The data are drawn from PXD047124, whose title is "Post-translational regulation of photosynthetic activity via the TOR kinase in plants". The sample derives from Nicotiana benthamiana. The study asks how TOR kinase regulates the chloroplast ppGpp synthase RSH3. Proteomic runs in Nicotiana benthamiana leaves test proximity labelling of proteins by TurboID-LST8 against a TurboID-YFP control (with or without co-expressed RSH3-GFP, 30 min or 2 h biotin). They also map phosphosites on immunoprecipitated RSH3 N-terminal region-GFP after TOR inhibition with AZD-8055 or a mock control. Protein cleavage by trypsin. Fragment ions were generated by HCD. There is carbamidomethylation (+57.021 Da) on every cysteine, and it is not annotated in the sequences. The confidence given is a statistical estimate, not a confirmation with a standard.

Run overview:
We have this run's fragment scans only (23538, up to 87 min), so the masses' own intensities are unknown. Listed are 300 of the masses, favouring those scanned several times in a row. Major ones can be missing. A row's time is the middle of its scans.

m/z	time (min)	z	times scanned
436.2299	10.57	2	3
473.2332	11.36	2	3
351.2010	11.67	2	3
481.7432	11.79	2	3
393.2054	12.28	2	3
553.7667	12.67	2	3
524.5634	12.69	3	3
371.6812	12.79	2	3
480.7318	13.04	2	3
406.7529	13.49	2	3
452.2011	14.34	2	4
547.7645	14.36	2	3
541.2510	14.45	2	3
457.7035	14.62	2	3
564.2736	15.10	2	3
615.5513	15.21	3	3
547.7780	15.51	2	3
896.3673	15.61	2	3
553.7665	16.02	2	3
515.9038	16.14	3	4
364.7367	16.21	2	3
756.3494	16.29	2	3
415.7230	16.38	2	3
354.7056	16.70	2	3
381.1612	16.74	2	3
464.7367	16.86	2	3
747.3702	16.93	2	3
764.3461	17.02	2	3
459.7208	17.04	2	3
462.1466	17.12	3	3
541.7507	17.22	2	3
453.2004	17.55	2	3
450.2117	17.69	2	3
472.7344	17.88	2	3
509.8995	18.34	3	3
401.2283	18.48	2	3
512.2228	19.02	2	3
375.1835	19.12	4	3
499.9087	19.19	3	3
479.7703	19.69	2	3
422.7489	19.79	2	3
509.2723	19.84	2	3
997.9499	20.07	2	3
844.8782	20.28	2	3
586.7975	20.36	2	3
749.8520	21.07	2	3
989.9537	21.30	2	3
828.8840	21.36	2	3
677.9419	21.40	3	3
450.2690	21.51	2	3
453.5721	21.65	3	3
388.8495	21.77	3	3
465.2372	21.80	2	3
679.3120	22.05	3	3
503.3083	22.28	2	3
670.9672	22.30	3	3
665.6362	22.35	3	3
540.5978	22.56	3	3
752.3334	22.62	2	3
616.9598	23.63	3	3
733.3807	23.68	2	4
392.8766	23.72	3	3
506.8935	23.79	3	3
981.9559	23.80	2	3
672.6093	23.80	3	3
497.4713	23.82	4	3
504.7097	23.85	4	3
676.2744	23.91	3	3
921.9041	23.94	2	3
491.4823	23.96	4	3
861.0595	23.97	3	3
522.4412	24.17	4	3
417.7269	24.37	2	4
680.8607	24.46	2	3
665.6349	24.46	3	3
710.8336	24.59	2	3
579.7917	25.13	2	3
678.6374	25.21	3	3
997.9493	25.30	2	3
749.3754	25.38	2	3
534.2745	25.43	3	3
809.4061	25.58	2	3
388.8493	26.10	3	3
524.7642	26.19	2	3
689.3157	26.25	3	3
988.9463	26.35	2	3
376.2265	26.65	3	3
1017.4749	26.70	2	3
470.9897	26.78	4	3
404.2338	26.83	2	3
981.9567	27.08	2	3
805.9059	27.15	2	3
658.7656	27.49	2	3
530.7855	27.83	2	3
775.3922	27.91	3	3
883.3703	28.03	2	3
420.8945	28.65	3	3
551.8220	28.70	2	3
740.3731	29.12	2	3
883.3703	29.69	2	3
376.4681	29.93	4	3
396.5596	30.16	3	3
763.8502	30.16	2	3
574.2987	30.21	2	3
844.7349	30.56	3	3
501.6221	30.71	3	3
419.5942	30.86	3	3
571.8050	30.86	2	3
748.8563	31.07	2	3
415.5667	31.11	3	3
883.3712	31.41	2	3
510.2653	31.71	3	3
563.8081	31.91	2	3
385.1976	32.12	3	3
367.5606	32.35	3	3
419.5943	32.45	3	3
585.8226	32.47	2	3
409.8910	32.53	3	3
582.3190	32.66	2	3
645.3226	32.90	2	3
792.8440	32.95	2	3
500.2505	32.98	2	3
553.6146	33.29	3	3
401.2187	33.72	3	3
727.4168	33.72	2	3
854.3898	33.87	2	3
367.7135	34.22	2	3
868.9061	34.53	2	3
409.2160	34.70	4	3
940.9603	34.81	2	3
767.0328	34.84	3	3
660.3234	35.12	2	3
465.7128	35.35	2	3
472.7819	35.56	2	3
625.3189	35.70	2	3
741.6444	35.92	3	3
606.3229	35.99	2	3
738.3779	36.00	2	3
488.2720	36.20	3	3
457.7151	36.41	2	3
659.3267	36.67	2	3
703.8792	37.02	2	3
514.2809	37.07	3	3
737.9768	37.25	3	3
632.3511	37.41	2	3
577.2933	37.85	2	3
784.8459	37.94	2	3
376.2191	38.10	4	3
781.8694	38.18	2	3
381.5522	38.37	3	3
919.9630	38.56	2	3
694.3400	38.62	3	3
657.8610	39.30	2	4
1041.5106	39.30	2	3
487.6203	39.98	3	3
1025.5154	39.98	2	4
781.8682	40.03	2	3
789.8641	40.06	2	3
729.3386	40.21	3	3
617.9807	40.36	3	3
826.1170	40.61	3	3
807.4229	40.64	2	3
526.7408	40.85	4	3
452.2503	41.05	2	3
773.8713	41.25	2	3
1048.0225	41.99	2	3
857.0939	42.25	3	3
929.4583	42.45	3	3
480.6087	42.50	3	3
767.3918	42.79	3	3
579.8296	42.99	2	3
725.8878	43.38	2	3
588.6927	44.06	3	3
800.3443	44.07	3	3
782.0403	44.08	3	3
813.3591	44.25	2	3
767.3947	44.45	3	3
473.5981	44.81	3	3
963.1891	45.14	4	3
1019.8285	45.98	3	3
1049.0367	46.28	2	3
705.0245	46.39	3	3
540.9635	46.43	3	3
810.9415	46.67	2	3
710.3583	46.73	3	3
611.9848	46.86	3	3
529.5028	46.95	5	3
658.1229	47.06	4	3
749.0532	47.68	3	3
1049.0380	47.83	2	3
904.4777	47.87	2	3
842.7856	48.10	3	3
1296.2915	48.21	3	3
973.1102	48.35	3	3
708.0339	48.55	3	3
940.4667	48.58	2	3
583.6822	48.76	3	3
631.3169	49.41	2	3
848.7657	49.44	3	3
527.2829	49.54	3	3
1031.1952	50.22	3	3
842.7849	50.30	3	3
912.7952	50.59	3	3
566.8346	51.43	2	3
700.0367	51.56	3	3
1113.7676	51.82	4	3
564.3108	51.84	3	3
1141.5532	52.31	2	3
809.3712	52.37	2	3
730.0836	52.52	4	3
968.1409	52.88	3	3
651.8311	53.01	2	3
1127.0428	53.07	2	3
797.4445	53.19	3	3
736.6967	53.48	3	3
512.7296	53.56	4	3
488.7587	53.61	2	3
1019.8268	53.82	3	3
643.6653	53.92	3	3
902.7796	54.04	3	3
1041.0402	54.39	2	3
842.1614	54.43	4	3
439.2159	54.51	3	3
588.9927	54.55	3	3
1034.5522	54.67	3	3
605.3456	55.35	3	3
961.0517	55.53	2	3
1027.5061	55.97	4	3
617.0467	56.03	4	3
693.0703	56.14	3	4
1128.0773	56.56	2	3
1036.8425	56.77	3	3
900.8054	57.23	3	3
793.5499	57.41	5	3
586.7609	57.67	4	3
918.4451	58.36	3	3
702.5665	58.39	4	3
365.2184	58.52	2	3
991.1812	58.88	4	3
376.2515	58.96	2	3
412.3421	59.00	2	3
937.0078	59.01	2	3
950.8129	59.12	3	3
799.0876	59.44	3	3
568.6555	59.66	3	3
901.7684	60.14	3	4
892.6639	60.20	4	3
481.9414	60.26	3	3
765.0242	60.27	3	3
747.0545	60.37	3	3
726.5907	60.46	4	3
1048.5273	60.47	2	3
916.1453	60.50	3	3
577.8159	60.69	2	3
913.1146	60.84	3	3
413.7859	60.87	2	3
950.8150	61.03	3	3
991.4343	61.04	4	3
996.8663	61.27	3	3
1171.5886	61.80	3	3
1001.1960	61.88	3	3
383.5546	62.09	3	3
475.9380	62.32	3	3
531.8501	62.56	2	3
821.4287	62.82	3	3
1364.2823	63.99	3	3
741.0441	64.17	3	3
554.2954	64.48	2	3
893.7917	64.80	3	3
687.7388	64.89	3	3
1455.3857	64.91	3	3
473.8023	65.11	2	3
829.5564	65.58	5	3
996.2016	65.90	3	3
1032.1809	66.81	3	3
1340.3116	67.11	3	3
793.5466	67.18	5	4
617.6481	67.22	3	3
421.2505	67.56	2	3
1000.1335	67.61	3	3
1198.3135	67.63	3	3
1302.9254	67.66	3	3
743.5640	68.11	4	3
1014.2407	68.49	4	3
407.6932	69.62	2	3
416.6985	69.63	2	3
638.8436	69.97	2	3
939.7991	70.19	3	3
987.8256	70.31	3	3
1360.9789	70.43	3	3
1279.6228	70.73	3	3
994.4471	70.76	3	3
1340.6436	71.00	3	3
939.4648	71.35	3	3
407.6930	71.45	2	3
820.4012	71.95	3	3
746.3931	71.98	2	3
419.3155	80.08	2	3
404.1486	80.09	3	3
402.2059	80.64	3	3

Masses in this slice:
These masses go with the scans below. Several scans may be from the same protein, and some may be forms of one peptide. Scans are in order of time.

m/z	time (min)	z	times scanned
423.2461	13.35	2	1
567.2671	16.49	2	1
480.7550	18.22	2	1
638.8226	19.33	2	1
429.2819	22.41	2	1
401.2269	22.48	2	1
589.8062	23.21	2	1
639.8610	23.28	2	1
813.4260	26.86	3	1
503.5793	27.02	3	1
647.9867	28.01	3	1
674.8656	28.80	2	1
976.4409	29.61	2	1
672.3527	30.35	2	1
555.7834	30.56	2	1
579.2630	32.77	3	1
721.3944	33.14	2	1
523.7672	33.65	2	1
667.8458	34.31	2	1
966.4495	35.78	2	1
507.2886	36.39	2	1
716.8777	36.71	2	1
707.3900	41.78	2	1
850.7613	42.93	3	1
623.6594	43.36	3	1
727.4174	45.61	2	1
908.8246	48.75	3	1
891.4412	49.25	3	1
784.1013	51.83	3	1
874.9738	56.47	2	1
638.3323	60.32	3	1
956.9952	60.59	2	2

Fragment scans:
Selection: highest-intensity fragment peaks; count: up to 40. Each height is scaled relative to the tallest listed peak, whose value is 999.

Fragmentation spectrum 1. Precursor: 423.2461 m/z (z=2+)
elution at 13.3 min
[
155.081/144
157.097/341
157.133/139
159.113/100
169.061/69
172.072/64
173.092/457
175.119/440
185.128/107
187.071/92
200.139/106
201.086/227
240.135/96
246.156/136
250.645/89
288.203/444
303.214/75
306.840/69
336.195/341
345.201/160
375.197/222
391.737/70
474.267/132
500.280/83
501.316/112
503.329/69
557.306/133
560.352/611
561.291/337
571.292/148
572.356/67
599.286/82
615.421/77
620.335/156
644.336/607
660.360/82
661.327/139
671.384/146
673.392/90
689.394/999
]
Candidate: GVEGSLKR (confidence 0.99)
From: glutamate synthase (ferredoxin) (LOC104241431, A0A1U7Y601, Nicotiana sylvestris)
Annotation: y6+ at 689.394, y5+ at 560.352, y1+ at 175.119, b2+ at 157.097, y6++ at 345.201, y2+ at 303.214, y4+ at 503.329

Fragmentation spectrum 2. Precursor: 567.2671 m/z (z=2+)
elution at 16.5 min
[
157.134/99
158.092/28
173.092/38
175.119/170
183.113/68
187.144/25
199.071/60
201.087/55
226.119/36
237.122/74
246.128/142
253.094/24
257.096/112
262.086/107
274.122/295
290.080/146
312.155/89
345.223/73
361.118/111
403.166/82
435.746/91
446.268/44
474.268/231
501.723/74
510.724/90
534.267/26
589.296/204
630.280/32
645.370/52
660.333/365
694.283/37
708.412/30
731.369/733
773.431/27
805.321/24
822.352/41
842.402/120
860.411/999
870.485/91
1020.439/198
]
Candidate: LCEAADEAVR (confidence 0.99)
From: glutamate synthase (ferredoxin) (LOC104241431, A0A1U7Y601, Nicotiana sylvestris)
Annotation: y8+ at 860.411, y7+ at 731.369, y6+ at 660.333, b2+ at 274.122, y4+ at 474.268, y5+ at 589.296, y9+ at 1020.439, y1+ at 175.119, internal CE at 290.080, a2+ at 246.128, y8-H2O+ at 842.402, internal CEA at 361.118, internal CE-CO at 262.086, y9++ at 510.724, b3+ at 403.166, y9-H2O++ at 501.723, y3+ at 345.223, internal EA at 201.087, internal EA-CO at 173.092, y1-NH3+ at 158.092

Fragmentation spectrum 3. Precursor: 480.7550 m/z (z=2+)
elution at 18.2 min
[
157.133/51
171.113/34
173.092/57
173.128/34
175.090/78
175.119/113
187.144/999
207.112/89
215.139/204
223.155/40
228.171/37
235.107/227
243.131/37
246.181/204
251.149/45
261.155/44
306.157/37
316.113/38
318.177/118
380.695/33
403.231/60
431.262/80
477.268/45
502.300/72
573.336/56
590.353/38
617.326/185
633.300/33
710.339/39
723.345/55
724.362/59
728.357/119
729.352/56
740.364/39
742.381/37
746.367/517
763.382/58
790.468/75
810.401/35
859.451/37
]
Candidate: TLEGELGNK (confidence 0.99)
From: glutathione transferase (LOC104225861, A0A1U7WP67, Nicotiana sylvestris)
Annotation: a2+ at 187.144, y7+ at 746.367, b2+ at 215.139, y6+ at 617.326, y7-H2O+ at 728.357, y3+ at 318.177, y4+ at 431.262, y2+ at 261.155, internal EGE at 316.113, y8+ at 859.451, internal LG at 171.113

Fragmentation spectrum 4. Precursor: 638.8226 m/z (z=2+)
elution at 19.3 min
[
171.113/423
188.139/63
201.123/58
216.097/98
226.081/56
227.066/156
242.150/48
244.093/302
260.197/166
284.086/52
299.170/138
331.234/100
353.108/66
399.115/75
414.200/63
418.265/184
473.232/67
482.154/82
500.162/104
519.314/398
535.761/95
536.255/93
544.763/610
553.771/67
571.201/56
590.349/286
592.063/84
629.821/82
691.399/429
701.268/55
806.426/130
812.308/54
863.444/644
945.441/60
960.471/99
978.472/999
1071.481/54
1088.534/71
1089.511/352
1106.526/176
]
Candidate: GLQN[Deamidated]GDTATSAIK (confidence 0.99)
From: glutamate synthase (ferredoxin) (LOC104241431, A0A1U7Y601, Nicotiana sylvestris)
Annotation: y10+ at 978.472, y9+ at 863.444, y11-H2O++ at 544.763, y7+ at 691.399, b2+ at 171.113, y5+ at 519.314, y11-NH3+ at 1089.511, internal QN[Deamidated] at 244.093, y6+ at 590.349, y4+ at 418.265, y11+ at 1106.526, y2+ at 260.197, b3+ at 299.170, y8+ at 806.426, y3+ at 331.234, y10-H2O+ at 960.471, internal QN[Deamidated]-CO at 216.097, parent-H2O++ at 629.821, y11-H2O+ at 1088.534, y11++ at 553.771, b4+ at 414.200, internal LQ at 242.150

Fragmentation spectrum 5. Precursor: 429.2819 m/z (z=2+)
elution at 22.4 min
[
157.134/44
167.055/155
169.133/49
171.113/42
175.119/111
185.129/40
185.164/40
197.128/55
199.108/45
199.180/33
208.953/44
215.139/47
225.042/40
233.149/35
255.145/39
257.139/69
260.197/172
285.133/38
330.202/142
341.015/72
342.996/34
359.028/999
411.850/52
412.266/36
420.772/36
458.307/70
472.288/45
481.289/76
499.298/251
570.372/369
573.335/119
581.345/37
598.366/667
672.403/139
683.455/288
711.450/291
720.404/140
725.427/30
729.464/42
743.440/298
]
Candidate: RLAASVLK (confidence 0.95)
From: Ribosomal protein L19 (LOC104224431, A0A1U7WJF7, Nicotiana sylvestris)
Annotation: b6+ at 598.366, a6+ at 570.372, b7+ at 711.450, a7+ at 683.455, b5+ at 499.298, y2+ at 260.197, b5-H2O+ at 481.289, y4-NH3++ at 215.139, internal LA-CO at 157.134, internal LA at 185.129, b6-NH3+ at 581.345, parent-NH3++ at 420.772, b4+ at 412.266

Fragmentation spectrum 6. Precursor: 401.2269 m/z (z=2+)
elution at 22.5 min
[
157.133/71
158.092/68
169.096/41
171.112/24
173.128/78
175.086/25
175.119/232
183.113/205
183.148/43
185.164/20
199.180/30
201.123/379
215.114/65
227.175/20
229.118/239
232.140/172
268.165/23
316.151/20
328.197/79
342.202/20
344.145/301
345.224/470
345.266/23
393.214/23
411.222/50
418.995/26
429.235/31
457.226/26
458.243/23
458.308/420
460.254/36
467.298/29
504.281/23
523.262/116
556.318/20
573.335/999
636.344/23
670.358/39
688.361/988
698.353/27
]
Candidate: LDDIIGR (confidence 0.99)
From: glutamate synthase (ferredoxin) (LOC104241431, A0A1U7Y601, Nicotiana sylvestris)
Annotation: y5+ at 573.335, y6+ at 688.361, y3+ at 345.224, y4+ at 458.308, a2+ at 201.123, b3+ at 344.145, b2+ at 229.118, y1+ at 175.119, y2+ at 232.140, y3-NH3+ at 328.197, y1-NH3+ at 158.092, y2-NH3+ at 215.114, a4+ at 429.235, internal II-CO at 199.180, b4+ at 457.226, internal IG at 171.112, internal II at 227.175, internal DII at 342.202, a3+ at 316.151

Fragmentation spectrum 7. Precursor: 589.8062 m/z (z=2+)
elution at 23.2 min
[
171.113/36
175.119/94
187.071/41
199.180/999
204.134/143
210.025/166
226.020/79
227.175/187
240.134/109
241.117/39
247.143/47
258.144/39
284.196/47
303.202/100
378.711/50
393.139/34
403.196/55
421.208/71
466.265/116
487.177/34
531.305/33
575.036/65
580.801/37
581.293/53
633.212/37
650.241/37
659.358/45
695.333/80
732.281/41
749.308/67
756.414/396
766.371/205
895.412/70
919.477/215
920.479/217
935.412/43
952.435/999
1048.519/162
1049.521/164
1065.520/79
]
Candidate: LIGEANDYVGK (confidence 0.99)
From: glutamate synthase (ferredoxin) (LOC104241431, A0A1U7Y601, Nicotiana sylvestris)
Annotation: a2+ at 199.180, y9+ at 952.435, y7+ at 766.371, b2+ at 227.175, y2+ at 204.134, y4+ at 466.265, y3+ at 303.202, y6+ at 695.333, y10+ at 1065.520, y8+ at 895.412, y5+ at 581.293, b3+ at 284.196, y9-NH3+ at 935.412, internal GE at 187.071, parent-H2O++ at 580.801, internal IG at 171.113, internal NDY at 393.139

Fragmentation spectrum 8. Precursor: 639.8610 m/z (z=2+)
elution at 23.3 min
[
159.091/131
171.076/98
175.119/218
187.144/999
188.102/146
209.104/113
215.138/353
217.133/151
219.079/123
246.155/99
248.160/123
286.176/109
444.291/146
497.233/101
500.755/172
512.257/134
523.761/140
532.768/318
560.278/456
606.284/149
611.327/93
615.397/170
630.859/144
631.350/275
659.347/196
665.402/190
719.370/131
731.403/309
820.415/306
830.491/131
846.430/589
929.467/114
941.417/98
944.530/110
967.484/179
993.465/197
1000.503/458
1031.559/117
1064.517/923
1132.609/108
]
Candidate: RLVFVTNNSTK (confidence 0.90)
From: Phosphoglycolate phosphatase 1A, chloroplastic (LOC107759700, A0AC58SHY4, Nicotiana tabacum)
Annotation: parent-NH3++ at 631.350, b5+ at 615.397, parent-H2O++ at 630.859, b7+ at 830.491, y2+ at 248.160, b9+ at 1031.559, b8+ at 944.530, b10+ at 1132.609

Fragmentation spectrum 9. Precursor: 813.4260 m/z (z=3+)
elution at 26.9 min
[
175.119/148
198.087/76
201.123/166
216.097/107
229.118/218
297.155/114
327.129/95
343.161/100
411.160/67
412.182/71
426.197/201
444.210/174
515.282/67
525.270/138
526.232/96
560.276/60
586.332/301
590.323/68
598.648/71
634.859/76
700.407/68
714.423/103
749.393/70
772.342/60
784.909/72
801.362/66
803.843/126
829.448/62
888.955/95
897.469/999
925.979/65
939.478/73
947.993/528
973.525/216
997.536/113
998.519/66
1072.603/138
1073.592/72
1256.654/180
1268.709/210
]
Candidate: VENTVTPQADNPVVCVKPVTNR at M+1 (confidence 0.99)
From: PI-PLC X-box domain-containing protein DDB_G0293730-like (LOC104245107, A0A1U7Y790, Nicotiana sylvestris)
Annotation: y16++ at 897.469, y17++ at 947.993, y5+ at 586.332, b2+ at 229.118, y8+ at 973.525, y11+ at 1268.709, b4-H2O+ at 426.197, b4+ at 444.210, a2+ at 201.123, y1+ at 175.119, b5-H2O+ at 525.270, y9+ at 1072.603, internal PQA at 297.155, y18++ at 997.536, internal NT at 216.097, y6+ at 714.423, b3+ at 343.161, y16-NH3++ at 888.955, internal DNP at 327.129, internal NT-H2O at 198.087, y11++ at 634.859, y17-NH3++ at 939.478, y14++ at 784.909, internal PQAD at 412.182, y13++ at 749.393

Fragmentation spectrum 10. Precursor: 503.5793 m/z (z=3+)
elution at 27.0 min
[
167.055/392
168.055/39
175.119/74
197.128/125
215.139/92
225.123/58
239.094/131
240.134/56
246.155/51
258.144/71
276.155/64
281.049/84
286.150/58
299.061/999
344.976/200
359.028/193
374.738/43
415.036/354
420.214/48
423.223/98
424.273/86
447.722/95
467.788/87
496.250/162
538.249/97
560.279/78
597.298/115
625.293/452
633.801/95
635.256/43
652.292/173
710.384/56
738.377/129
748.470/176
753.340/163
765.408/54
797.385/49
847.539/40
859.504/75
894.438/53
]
Candidate: ELDRELTNDFEK (confidence 0.99)
From: Annexin (X511, O24131, Nicotiana tabacum)
Annotation: b5-H2O+ at 625.293, y5+ at 652.292, y6+ at 753.340, b4-H2O+ at 496.250, b6-H2O+ at 738.377, y3+ at 423.223, y4+ at 538.249, y10++ at 633.801, a2+ at 215.139, y2-H2O+ at 258.144, y2+ at 276.155, b2-H2O+ at 225.123, b7-H2O++ at 420.214

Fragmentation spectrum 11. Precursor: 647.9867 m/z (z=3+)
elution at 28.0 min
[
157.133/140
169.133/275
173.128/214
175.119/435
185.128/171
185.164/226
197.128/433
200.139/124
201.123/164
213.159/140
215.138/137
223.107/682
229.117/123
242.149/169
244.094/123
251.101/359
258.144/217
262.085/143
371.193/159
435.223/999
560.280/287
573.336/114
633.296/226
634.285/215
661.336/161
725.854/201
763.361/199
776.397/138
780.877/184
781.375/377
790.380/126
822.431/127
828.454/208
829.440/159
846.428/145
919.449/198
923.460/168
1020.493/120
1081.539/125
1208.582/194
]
Candidate: SYIQELSTTGVSDEERK (confidence 0.90)
From: Selenoprotein O (LOC104247416, A0A1U7YIG4, Nicotiana sylvestris)
Annotation: a2+ at 223.107, y14-NH3++ at 781.375, b2+ at 251.101, internal TGV at 258.144, y13++ at 725.854, y6+ at 763.361, y8+ at 919.449, y11+ at 1208.582, y14-H2O++ at 780.877, y12++ at 661.336, internal IQE at 371.193, y15++ at 846.428, y9+ at 1020.493

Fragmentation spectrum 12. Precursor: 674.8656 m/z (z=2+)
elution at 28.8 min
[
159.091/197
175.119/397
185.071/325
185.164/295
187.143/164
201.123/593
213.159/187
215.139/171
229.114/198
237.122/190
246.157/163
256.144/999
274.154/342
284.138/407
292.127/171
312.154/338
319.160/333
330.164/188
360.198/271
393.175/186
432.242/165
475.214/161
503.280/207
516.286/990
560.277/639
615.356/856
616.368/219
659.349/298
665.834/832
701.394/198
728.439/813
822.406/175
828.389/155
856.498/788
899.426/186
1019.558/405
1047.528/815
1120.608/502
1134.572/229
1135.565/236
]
Candidate: EVTYQLVGVANR (confidence 0.99)
From: Uncharacterized protein LOC104239285 (LOC104239285, A0A1U7XJF6, Nicotiana sylvestris)
Annotation: y5+ at 516.286, y6+ at 615.356, y7+ at 728.439, y8+ at 856.498, a2+ at 201.123, y10+ at 1120.608, y9+ at 1019.558, y1+ at 175.119, b3-H2O+ at 312.154, internal LV-CO at 185.164, y3+ at 360.198, b2+ at 229.114, b3+ at 330.164, internal LV at 213.159, internal TYQ at 393.175, internal YQ at 292.127, b4-H2O+ at 475.214

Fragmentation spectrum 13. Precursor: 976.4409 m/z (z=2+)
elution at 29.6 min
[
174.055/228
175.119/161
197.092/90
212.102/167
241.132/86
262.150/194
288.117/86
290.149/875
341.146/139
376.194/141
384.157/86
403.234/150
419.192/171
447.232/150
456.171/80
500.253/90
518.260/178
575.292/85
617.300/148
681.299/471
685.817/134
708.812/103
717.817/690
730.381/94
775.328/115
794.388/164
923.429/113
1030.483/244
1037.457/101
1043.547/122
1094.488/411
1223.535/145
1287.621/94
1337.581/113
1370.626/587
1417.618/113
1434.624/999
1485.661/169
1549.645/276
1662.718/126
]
Candidate: VW[Trp->Kynurenin]LDPNEGNEISM[Oxidation]ANSR (confidence 0.90)
From: Ribosomal protein L19 (LOC104224431, A0A1U7WJF7, Nicotiana sylvestris)
Annotation: y13+ at 1434.624, b2+ at 290.149, y13++ at 717.817, y13-CH4SO+ at 1370.626, y6+ at 681.299, y10+ at 1094.488, y14+ at 1549.645, y10-CH4SO+ at 1030.483, y2+ at 262.150, b4+ at 518.260, internal W[Trp->Kynurenin]LD at 419.192, y14-CH4SO+ at 1485.661, internal PN at 212.102, y7+ at 794.388, y1+ at 175.119, y4+ at 447.232, b3+ at 403.234, y6-CH4SO+ at 617.300, y11+ at 1223.535, y3+ at 376.194, internal PNE at 341.146, y13-CH4SO++ at 685.817, y15+ at 1662.718, y14++ at 775.328, y8+ at 923.429, y12+ at 1337.581, y13-H2O++ at 708.812, y9+ at 1037.457, y7-CH4SO+ at 730.381, b4-H2O+ at 500.253, internal DPNE at 456.171

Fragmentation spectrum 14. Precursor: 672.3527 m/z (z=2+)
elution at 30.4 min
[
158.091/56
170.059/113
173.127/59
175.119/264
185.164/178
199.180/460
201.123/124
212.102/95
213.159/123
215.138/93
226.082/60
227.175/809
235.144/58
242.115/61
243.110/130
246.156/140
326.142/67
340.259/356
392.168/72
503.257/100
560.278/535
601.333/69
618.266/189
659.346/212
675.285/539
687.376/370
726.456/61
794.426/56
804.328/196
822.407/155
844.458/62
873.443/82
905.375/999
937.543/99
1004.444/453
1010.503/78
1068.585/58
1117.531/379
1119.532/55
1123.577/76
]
Candidate: LLLVTEGPEGCR (confidence 0.99)
From: fructokinase (LOC104222237, A0A1U7WAR5, Nicotiana sylvestris)
Annotation: y8+ at 905.375, b2+ at 227.175, y6+ at 675.285, a2+ at 199.180, y9+ at 1004.444, y10+ at 1117.531, b3+ at 340.259, y1+ at 175.119, y7+ at 804.328, y5+ at 618.266, internal LV-CO at 185.164, internal VT at 201.123, internal LV at 213.159, y3+ at 392.168, internal VT-CO at 173.127, y1-NH3+ at 158.091

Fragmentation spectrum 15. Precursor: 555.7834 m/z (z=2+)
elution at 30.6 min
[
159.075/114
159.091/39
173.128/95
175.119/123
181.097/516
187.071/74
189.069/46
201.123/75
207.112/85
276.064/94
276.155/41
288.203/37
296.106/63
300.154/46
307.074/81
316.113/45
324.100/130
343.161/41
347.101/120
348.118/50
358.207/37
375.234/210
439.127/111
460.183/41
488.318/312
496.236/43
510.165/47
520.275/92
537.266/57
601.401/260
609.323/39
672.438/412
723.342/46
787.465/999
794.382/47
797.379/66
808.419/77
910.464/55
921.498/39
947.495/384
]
Candidate: GMLAQLGYEK at M+1 (confidence 0.55)
From: glutamate synthase (ferredoxin) (LOC104241431, A0A1U7Y601, Nicotiana sylvestris), if the peptide is right
Annotation: y7+ at 808.419, b2+ at 189.069, y4+ at 496.236, y2+ at 276.155, y8+ at 921.498, y5+ at 609.323

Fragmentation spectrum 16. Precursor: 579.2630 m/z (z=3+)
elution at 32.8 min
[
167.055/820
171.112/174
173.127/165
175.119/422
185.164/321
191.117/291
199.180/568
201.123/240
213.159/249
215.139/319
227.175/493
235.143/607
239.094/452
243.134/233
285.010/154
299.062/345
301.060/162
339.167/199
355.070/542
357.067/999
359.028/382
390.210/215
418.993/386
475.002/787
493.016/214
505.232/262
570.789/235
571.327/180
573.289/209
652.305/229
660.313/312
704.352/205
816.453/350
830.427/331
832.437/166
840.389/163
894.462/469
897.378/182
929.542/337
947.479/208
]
Candidate: AFVDHYYSTFDTNR (confidence 0.90)
From: Nuclear transport factor 2-like (LOC104235014, A0A1U7X4G4, Nicotiana sylvestris)
Annotation: y1+ at 175.119, a2+ at 191.117, y4+ at 505.232, y5+ at 652.305, y3+ at 390.210, y7+ at 840.389

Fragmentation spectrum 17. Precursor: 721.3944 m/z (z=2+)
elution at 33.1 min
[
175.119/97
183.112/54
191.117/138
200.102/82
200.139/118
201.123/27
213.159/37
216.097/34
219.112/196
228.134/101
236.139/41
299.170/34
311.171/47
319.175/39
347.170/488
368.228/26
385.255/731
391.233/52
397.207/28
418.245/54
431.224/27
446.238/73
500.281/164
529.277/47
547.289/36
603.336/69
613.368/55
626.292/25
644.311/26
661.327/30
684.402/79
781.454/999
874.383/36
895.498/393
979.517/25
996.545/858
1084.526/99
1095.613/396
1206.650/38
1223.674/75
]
Candidate: FAQVTNPAIDPLR (confidence 0.99)
From: glutamate synthase (ferredoxin) (LOC104241431, A0A1U7Y601, Nicotiana sylvestris)
Annotation: y7+ at 781.454, y9+ at 996.545, y3+ at 385.255, b3+ at 347.170, y10+ at 1095.613, y8+ at 895.498, b2+ at 219.112, y4+ at 500.281, a2+ at 191.117, internal QV-CO at 200.139, internal QV at 228.134, y1+ at 175.119, internal AQ at 200.102, y6+ at 684.402, y11+ at 1223.674, b4+ at 446.238, y11-H2O++ at 603.336, y5+ at 613.368, a4+ at 418.245, internal VT-H2O at 183.112, y7++ at 391.233, b5-H2O+ at 529.277, a3+ at 319.175, y11-NH3+ at 1206.650, b5+ at 547.289, internal AQV at 299.170, internal TN at 216.097, b6+ at 661.327, internal PAID at 397.207, internal VT at 201.123, y3-NH3+ at 368.228, y9-NH3+ at 979.517

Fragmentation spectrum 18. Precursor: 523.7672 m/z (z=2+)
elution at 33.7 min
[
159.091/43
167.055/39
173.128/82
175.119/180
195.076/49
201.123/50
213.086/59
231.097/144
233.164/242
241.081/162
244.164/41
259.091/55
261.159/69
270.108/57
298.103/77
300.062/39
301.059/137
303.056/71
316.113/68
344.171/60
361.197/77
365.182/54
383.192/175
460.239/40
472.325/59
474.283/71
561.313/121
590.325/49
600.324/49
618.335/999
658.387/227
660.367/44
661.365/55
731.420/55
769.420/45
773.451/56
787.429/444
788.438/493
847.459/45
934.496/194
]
Candidate: EEGIGSLWR (confidence 0.99)
From: a variant or close relative of ADP/ATP translocase (LOC104213124, A0A1U7VG88, Nicotiana sylvestris)
Annotation: y5+ at 618.335, y7+ at 788.438, y1+ at 175.119, b2-H2O+ at 241.081, a2+ at 231.097, y4+ at 561.313, internal SL-CO at 173.128, b3-H2O+ at 298.103, y2+ at 361.197, y3+ at 474.283, b3+ at 316.113, y2-NH3+ at 344.171, b2+ at 259.091, y6+ at 731.420, internal SL at 201.123, y5-H2O+ at 600.324, immonium W at 159.091
Further peaks fit a co-eluting peptide: IFEGEALLR, charge 2, m/z 524.30; its peaks: b2+ at 261.159, y4+ at 472.325, y6+ at 658.387, y7+ at 787.429, y8+ at 934.496

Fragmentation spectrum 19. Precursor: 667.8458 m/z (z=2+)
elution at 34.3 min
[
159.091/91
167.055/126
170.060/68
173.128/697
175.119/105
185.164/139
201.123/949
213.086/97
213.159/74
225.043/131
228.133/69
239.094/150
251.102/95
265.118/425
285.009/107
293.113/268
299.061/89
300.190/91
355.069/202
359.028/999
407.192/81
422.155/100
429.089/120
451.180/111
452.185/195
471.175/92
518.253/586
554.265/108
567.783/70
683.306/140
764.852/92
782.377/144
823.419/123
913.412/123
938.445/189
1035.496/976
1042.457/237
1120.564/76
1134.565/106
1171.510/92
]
Candidate: SIVPDEEFSLAK (confidence 0.90)
From: Uncharacterized protein LOC104245106 (LOC104245106, A0A1U7Y4C8, Nicotiana sylvestris)
Annotation: y9+ at 1035.496, b2+ at 201.123, a2+ at 173.128, y9++ at 518.253, y8+ at 938.445, internal IV-CO at 185.164, y7+ at 823.419, y10+ at 1134.565, internal PD at 213.086, internal PDEE at 471.175, b3+ at 300.190, internal IV at 213.159, y10++ at 567.783

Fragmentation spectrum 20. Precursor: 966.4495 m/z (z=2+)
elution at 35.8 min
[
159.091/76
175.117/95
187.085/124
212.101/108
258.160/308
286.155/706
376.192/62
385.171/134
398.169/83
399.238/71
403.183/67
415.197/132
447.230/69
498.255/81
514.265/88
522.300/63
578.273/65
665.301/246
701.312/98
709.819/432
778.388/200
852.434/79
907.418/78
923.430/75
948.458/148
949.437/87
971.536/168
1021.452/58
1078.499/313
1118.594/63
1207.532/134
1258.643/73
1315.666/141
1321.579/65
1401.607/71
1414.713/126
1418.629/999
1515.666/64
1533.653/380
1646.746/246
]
Compared with scan 13, this peptide measures about 19.98 Da lighter. Recurring here: that scan's y1+, y3+ and y4+.
Candidate: VWLDPNEGNEISMANSR (confidence 0.99)
From: Ribosomal protein L19 (LOC104224431, A0A1U7WJF7, Nicotiana sylvestris)
Annotation: y13+ at 1418.629, b2+ at 286.155, y13++ at 709.819, y14+ at 1533.653, y10+ at 1078.499, a2+ at 258.160, y15+ at 1646.746, y6+ at 665.301, y7+ at 778.388, y11+ at 1207.532, internal WLD at 415.197, internal PN at 212.101, y13-NH3++ at 701.312, y1+ at 175.117, b4+ at 514.265, internal PNEG at 398.169, y8+ at 907.418, immonium W at 159.091, y13-NH3+ at 1401.607, b3+ at 399.238, y4+ at 447.230, y5+ at 578.273, y12+ at 1321.579, y3+ at 376.192

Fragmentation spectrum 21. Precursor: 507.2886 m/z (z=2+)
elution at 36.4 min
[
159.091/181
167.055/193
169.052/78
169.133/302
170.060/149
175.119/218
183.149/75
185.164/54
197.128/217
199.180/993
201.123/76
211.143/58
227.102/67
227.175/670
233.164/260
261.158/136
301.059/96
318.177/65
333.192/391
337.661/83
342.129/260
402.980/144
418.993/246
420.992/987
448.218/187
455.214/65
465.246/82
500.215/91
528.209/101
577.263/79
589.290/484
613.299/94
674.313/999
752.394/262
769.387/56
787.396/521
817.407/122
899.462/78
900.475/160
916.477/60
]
Candidate: LLLPEDWK (confidence 0.99)
From: 15-cis-phytoene desaturase, chloroplastic/chromoplastic (LOC107788963, A0AC58UDM1, Nicotiana tabacum)
Annotation: y5+ at 674.313, a2+ at 199.180, b2+ at 227.175, y6+ at 787.396, y2+ at 333.192, internal PED at 342.129, y3+ at 448.218, immonium W at 159.091, y7+ at 900.475, internal PEDW at 528.209, y5++ at 337.661, y4+ at 577.263, internal LP-CO at 183.149, internal PE at 227.102, internal LPED at 455.214, internal LP at 211.143, y6-H2O+ at 769.387

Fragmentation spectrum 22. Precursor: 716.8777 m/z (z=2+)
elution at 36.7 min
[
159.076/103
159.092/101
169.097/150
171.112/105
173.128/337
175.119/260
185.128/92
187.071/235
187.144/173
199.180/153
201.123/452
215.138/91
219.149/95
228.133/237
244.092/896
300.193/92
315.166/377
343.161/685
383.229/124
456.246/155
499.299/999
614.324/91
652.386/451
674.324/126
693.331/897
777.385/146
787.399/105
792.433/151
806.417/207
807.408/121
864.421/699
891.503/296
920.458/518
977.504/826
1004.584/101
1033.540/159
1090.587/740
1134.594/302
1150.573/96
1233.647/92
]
Candidate: DAGVILSYDPNLR (confidence 0.99)
From: fructokinase (LOC104222237, A0A1U7WAR5, Nicotiana sylvestris)
Annotation: y4+ at 499.299, b3+ at 244.092, y8+ at 977.504, y9+ at 1090.587, y7+ at 864.421, b4+ at 343.161, internal LS at 201.123, a4+ at 315.166, internal LS-CO at 173.128, y1+ at 175.119, internal NL at 228.133, b2+ at 187.071, b5+ at 456.246, y6+ at 777.385, a2+ at 159.076, y5+ at 614.324

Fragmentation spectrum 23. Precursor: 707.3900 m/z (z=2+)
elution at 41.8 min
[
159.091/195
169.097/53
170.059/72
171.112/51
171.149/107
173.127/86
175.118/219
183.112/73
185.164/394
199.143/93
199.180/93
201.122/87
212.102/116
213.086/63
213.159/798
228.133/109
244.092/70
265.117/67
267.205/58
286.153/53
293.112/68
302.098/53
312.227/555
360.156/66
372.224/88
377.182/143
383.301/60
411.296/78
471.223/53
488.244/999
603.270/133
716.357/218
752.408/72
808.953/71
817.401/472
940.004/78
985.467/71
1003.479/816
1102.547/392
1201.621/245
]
Candidate: LVVVWTLDPSER (confidence 0.99)
From: Annexin (X511, O24131, Nicotiana tabacum)
Annotation: y4+ at 488.244, y8+ at 1003.479, b2+ at 213.159, b3+ at 312.227, y7+ at 817.401, a2+ at 185.164, y9+ at 1102.547, y10+ at 1201.621, y1+ at 175.118, y6+ at 716.357, immonium W at 159.091, y5+ at 603.270, internal VV-CO at 171.149, internal VV at 199.143, b4+ at 411.296, y8-H2O+ at 985.467, internal DP at 213.086, a4+ at 383.301, y4-NH3+ at 471.223, y2-H2O+ at 286.153

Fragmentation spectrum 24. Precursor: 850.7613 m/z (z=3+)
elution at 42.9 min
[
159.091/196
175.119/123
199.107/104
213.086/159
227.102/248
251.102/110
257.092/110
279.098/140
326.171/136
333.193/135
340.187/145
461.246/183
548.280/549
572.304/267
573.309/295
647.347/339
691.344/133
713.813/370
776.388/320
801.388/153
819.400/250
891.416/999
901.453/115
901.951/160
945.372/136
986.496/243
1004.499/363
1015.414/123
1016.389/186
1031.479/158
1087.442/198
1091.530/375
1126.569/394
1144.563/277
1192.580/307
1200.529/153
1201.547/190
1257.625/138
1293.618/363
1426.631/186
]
Candidate: ISQSFQQPDIITTSIDEVSTNAR (confidence 0.99)
From: K(+) efflux antiporter 2, chloroplastic-like (LOC104219237, A0A1U7VP63, Nicotiana sylvestris)
Annotation: y8+ at 891.416, y5+ at 548.280, y10+ at 1091.530, y9+ at 1004.499, y12+ at 1293.618, y6+ at 647.347, y7+ at 776.388, y11+ at 1192.580, b10+ at 1144.563, b7+ at 819.400, y9-H2O+ at 986.496, y4+ at 461.246, internal PD at 213.086, b9+ at 1031.479, b7-H2O+ at 801.388, internal PDI at 326.171, b6+ at 691.344, y1+ at 175.119

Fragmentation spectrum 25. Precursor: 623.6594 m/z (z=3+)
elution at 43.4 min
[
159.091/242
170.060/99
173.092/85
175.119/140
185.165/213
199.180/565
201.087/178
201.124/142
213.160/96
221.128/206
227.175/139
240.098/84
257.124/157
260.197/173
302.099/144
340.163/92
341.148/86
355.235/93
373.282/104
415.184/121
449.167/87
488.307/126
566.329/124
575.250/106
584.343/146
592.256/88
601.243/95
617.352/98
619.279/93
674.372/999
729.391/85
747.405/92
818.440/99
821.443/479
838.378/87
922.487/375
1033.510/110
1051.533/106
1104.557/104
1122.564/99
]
Candidate: LIQQTYAETFGEDLLK (confidence 0.99)
From: Annexin (X511, O24131, Nicotiana tabacum)
Annotation: y6+ at 674.372, a2+ at 199.180, y7+ at 821.443, y8+ at 922.487, internal AE at 201.087, y2+ at 260.197, internal QQ at 257.124, b5+ at 584.343, internal GED at 302.099, b2+ at 227.175, y4+ at 488.307, b5-H2O+ at 566.329, internal GEDL at 415.184, y9-H2O+ at 1033.510, y9+ at 1051.533, y10-H2O+ at 1104.557, y3+ at 373.282, b7+ at 818.440, y10+ at 1122.564, y5+ at 617.352, b3+ at 355.235, b6+ at 747.405, internal FGED at 449.167, b6-H2O+ at 729.391, internal AE-CO at 173.092

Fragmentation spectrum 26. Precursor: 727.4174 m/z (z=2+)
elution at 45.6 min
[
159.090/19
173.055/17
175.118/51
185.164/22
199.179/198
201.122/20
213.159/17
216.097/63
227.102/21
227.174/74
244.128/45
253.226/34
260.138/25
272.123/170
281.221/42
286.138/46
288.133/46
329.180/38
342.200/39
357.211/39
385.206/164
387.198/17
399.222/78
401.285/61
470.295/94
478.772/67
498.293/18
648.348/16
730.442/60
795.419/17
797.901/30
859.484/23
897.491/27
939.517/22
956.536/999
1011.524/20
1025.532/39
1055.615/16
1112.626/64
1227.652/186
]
Candidate: LIDGVPETLDLLR (confidence 0.99)
From: Phosphoglycolate phosphatase 1A, chloroplastic (LOC107759700, A0AC58SHY4, Nicotiana tabacum)
Annotation: y8+ at 956.536, a2+ at 199.179, y11+ at 1227.652, internal DGV at 272.123, internal IDGV at 385.206, a5+ at 470.295, b4+ at 399.222, b2+ at 227.174, y8++ at 478.772, y10+ at 1112.626, y3+ at 401.285, y6+ at 730.442, y1+ at 175.118, internal IDG at 286.138, y6-NH3++ at 357.211, b3+ at 342.200, y7+ at 859.484, y8-NH3+ at 939.517, internal PE at 227.102, b5+ at 498.293, internal DG at 173.055

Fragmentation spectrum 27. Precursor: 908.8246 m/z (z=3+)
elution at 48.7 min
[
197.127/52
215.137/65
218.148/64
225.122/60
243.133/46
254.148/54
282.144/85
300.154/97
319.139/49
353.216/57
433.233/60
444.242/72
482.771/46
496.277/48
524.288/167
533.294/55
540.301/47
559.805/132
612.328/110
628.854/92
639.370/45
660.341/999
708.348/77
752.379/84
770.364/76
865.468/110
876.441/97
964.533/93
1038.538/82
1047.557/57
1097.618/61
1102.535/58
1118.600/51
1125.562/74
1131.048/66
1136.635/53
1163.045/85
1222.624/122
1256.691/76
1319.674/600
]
Candidate: GIPDLPSELLVTAVPPSPTVEPAPEAK (confidence 0.90)
From: a variant or close relative of allene-oxide cyclase (LOC104238154, A0A1U7XW69, Nicotiana sylvestris)
Annotation: y13++ at 660.341, y13+ at 1319.674, y12+ at 1222.624, y6+ at 612.328, internal PPS at 282.144, y10+ at 1038.538, y11+ at 1125.562, y4+ at 444.242, internal EL-CO at 215.137, y2+ at 218.148, internal EL-H2O at 225.122, internal VP at 197.127, b5+ at 496.277, internal PSELL at 540.301, internal EL at 243.133, internal PSELLV at 639.370

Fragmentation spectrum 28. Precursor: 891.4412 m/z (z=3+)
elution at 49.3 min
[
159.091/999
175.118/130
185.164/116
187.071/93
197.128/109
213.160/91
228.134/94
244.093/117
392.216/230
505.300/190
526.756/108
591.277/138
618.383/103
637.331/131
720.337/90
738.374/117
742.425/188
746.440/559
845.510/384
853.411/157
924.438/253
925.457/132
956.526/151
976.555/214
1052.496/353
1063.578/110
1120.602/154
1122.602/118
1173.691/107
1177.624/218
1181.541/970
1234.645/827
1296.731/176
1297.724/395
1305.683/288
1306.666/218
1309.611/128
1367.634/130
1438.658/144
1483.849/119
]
Candidate: DAVTHLTDAQEWAGGGSMVGAILGSTK (confidence 0.99)
From: Phosphoglycolate phosphatase 1A, chloroplastic (LOC107759700, A0AC58SHY4, Nicotiana tabacum)
Annotation: immonium W at 159.091, b11+ at 1181.541, y14+ at 1234.645, y8+ at 746.440, y9+ at 845.510, b10+ at 1052.496, y15+ at 1305.683, b9+ at 924.438, y4+ at 392.216, y13+ at 1177.624, y10+ at 976.555, y5+ at 505.300, b8+ at 853.411, y12+ at 1120.602, b13+ at 1438.658, b11++ at 591.277, b6+ at 637.331, b12+ at 1367.634, b7+ at 738.374, y11+ at 1063.578, b10++ at 526.756, y6+ at 618.383, internal VGA at 228.134, b2+ at 187.071

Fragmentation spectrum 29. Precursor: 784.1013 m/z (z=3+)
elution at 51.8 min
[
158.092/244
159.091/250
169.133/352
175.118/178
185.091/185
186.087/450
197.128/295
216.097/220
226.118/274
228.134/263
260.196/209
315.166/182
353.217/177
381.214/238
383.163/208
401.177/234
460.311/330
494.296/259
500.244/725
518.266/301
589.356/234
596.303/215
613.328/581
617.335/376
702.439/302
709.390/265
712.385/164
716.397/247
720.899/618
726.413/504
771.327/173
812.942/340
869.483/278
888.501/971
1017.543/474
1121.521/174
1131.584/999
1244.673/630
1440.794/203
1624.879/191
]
Candidate: NASQVILPSPVLNEGELESLLK (confidence 0.99)
From: glutamate synthase (ferredoxin) (LOC104241431, A0A1U7Y601, Nicotiana sylvestris)
Annotation: y10+ at 1131.584, y8+ at 888.501, b5+ at 500.244, y11+ at 1244.673, y13++ at 720.899, b6+ at 613.328, b7+ at 726.413, y9+ at 1017.543, b2+ at 186.087, internal PV-CO at 169.133, y15++ at 812.942, y4+ at 460.311, y6+ at 702.439, internal PV at 197.128, y16++ at 869.483, b7-NH3+ at 709.390, internal QV at 228.134, internal PSPVL at 494.296, a2+ at 158.092, internal PSPV at 381.214, b4+ at 401.177, y5+ at 589.356, internal SQ at 216.097, b6-NH3+ at 596.303, y2+ at 260.196, b4-H2O+ at 383.163, y13+ at 1440.794, y15+ at 1624.879, internal PS at 185.091, internal SQV at 315.166, y13-NH3++ at 712.385

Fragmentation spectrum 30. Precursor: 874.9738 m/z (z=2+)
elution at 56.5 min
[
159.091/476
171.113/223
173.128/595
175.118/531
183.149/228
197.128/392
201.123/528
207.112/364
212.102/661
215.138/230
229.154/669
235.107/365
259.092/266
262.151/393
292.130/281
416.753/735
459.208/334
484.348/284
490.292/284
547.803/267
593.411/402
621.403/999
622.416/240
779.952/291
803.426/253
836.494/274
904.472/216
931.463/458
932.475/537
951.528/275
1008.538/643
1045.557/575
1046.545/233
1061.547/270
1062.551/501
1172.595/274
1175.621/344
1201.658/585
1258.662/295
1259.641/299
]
Candidate: not identified

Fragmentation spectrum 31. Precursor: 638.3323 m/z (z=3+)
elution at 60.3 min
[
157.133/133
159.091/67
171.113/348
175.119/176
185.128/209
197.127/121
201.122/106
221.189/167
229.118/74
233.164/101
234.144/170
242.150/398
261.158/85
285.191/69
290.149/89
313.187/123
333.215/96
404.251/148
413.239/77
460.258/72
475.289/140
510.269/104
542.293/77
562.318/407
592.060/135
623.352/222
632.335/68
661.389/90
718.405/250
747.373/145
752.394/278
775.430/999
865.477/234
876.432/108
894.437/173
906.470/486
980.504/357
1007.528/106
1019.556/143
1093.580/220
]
Candidate: GLAAFATDFLMGGVSAAVSK (confidence 0.99)
From: ADP/ATP translocase (LOC104213124, A0A1U7VG88, Nicotiana sylvestris)
Annotation: y9+ at 775.430, y10+ at 906.470, y6+ at 562.318, b3+ at 242.150, b2+ at 171.113, y8+ at 718.405, internal LA at 185.128, b9+ at 894.437, y2+ at 234.144, y4+ at 404.251, b8+ at 747.373, y11+ at 1019.556, y5+ at 475.289, internal LA-CO at 157.133, b4+ at 313.187, b9-H2O+ at 876.432, b10+ at 1007.528, internal FL-CO at 233.164, y3+ at 333.215, y7+ at 661.389, internal AAF at 290.149, internal FL at 261.158, b5+ at 460.258, a4+ at 285.191, b7+ at 632.335

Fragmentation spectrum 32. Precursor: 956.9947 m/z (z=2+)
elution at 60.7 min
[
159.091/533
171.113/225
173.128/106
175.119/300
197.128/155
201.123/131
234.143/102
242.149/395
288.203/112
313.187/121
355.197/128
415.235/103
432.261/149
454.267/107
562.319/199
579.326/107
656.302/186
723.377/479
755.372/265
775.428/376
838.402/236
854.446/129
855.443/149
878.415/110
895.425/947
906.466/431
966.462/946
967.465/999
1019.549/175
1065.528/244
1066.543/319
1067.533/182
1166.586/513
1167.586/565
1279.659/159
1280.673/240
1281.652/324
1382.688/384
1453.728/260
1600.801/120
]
Same neutral mass as scan 31, in a different charge state and at about the same time. The peaks in common include scan 31's b2+, b3+, b4+, y2+, y6+, y9+, y10+ and y11+.
Candidate: GLAAFATDFLMGGVSAAVSK (confidence 0.99)
From: ADP/ATP translocase (LOC104213124, A0A1U7VG88, Nicotiana sylvestris)
Annotation: y10+ at 906.466, b3+ at 242.149, y14+ at 1382.688, y9+ at 775.428, y13+ at 1281.652, y15+ at 1453.728, b2+ at 171.113, y6+ at 562.319, y11+ at 1019.549, b4+ at 313.187, y16+ at 1600.801, y2+ at 234.143

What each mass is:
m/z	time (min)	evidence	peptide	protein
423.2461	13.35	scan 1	GVEGSLKR	glutamate synthase (ferredoxin) (A0A1U7Y601)
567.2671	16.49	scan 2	LCEAADEAVR	glutamate synthase (ferredoxin) (A0A1U7Y601)
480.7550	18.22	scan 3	TLEGELGNK	glutathione transferase (A0A1U7WP67)
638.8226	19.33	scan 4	GLQN[Deamidated]GDTATSAIK	glutamate synthase (ferredoxin) (A0A1U7Y601)
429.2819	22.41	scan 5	RLAASVLK	Ribosomal protein L19 (A0A1U7WJF7)
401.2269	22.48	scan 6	LDDIIGR	glutamate synthase (ferredoxin) (A0A1U7Y601)
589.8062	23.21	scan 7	LIGEANDYVGK	glutamate synthase (ferredoxin) (A0A1U7Y601)
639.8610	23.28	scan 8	RLVFVTNNSTK	Phosphoglycolate phosphatase 1A, chloroplastic (A0AC58SHY4)
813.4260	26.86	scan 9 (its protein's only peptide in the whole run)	VENTVTPQADNPVVCVKPVTNR at M+1	PI-PLC X-box domain-containing protein DDB_G0293730-like (A0A1U7Y790) (rests on one peptide)
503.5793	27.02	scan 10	ELDRELTNDFEK	X511
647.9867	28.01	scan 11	SYIQELSTTGVSDEERK	Selenoprotein O (A0A1U7YIG4)
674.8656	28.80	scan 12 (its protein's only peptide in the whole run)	EVTYQLVGVANR	Uncharacterized protein LOC104239285 (A0A1U7XJF6) (rests on one peptide)
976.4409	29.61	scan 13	VW[Trp->Kynurenin]LDPNEGNEISM[Oxidation]ANSR	Ribosomal protein L19 (A0A1U7WJF7)
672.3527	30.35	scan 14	LLLVTEGPEGCR	fructokinase (A0A1U7WAR5)
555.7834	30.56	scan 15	GMLAQLGYEK at M+1 (uncertain)	glutamate synthase (ferredoxin) (A0A1U7Y601), if the peptide is right
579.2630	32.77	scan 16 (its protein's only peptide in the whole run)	AFVDHYYSTFDTNR	Nuclear transport factor 2-like (A0A1U7X4G4) (rests on one peptide)
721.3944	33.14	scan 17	FAQVTNPAIDPLR	glutamate synthase (ferredoxin) (A0A1U7Y601)
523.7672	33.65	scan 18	EEGIGSLWR	a variant or close relative of ADP/ATP translocase (A0A1U7VG88)
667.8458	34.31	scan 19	SIVPDEEFSLAK	Uncharacterized protein LOC104245106 (A0A1U7Y4C8)
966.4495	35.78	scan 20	VWLDPNEGNEISMANSR	Ribosomal protein L19 (A0A1U7WJF7)
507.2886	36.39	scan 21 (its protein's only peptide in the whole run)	LLLPEDWK	15-cis-phytoene desaturase, chloroplastic/chromoplastic (A0AC58UDM1) (rests on one peptide)
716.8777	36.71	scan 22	DAGVILSYDPNLR	fructokinase (A0A1U7WAR5)
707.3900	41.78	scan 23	LVVVWTLDPSER	X511
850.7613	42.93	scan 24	ISQSFQQPDIITTSIDEVSTNAR	K(+) efflux antiporter 2, chloroplastic-like (A0A1U7VP63)
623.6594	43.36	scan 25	LIQQTYAETFGEDLLK	X511
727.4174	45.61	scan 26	LIDGVPETLDLLR	Phosphoglycolate phosphatase 1A, chloroplastic (A0AC58SHY4)
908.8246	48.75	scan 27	GIPDLPSELLVTAVPPSPTVEPAPEAK	a variant or close relative of allene-oxide cyclase (A0A1U7XW69)
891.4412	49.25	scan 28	DAVTHLTDAQEWAGGGSMVGAILGSTK	Phosphoglycolate phosphatase 1A, chloroplastic (A0AC58SHY4)
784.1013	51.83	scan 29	NASQVILPSPVLNEGELESLLK	glutamate synthase (ferredoxin) (A0A1U7Y601)
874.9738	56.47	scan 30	unknown	-
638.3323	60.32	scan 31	GLAAFATDFLMGGVSAAVSK	ADP/ATP translocase (A0A1U7VG88)
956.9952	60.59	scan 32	GLAAFATDFLMGGVSAAVSK	ADP/ATP translocase (A0A1U7VG88)

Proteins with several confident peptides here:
- Scans 1, 2, 4, 6, 7, 17 and 29: 7 peptides of glutamate synthase (ferredoxin) (LOC104241431, A0A1U7Y601, Nicotiana sylvestris). These scans cover residues 606-618, 642-663, 681-688, 693-702, 1029-1041, 1291-1297 and 1423-1433 of its 1625 residues. Scan 15 may belong here too.
- Scans 5, 13 and 20: 2 peptides of Ribosomal protein L19 (LOC104224431, A0A1U7WJF7, Nicotiana sylvestris). These scans cover residues 9-16 and 22-38 of its 214 residues.
- Scans 8, 26 and 28: 3 peptides of Phosphoglycolate phosphatase 1A, chloroplastic (LOC107759700, A0AC58SHY4, Nicotiana tabacum). These scans cover residues 96-108, 113-123 and 247-273 of its 362 residues.
- Scans 10, 23 and 25: 3 peptides of Annexin (X511, O24131, Nicotiana tabacum). These scans cover residues 48-87 of its 314 residues.
- Scans 14 and 22: 2 peptides of fructokinase (LOC104222237, A0A1U7WAR5, Nicotiana sylvestris). These scans cover residues 222-234 and 290-301 of its 388 residues.
- Scans 18, 31 and 32: 2 peptides of ADP/ATP translocase (LOC104213124, A0A1U7VG88, Nicotiana sylvestris) or of its close relatives.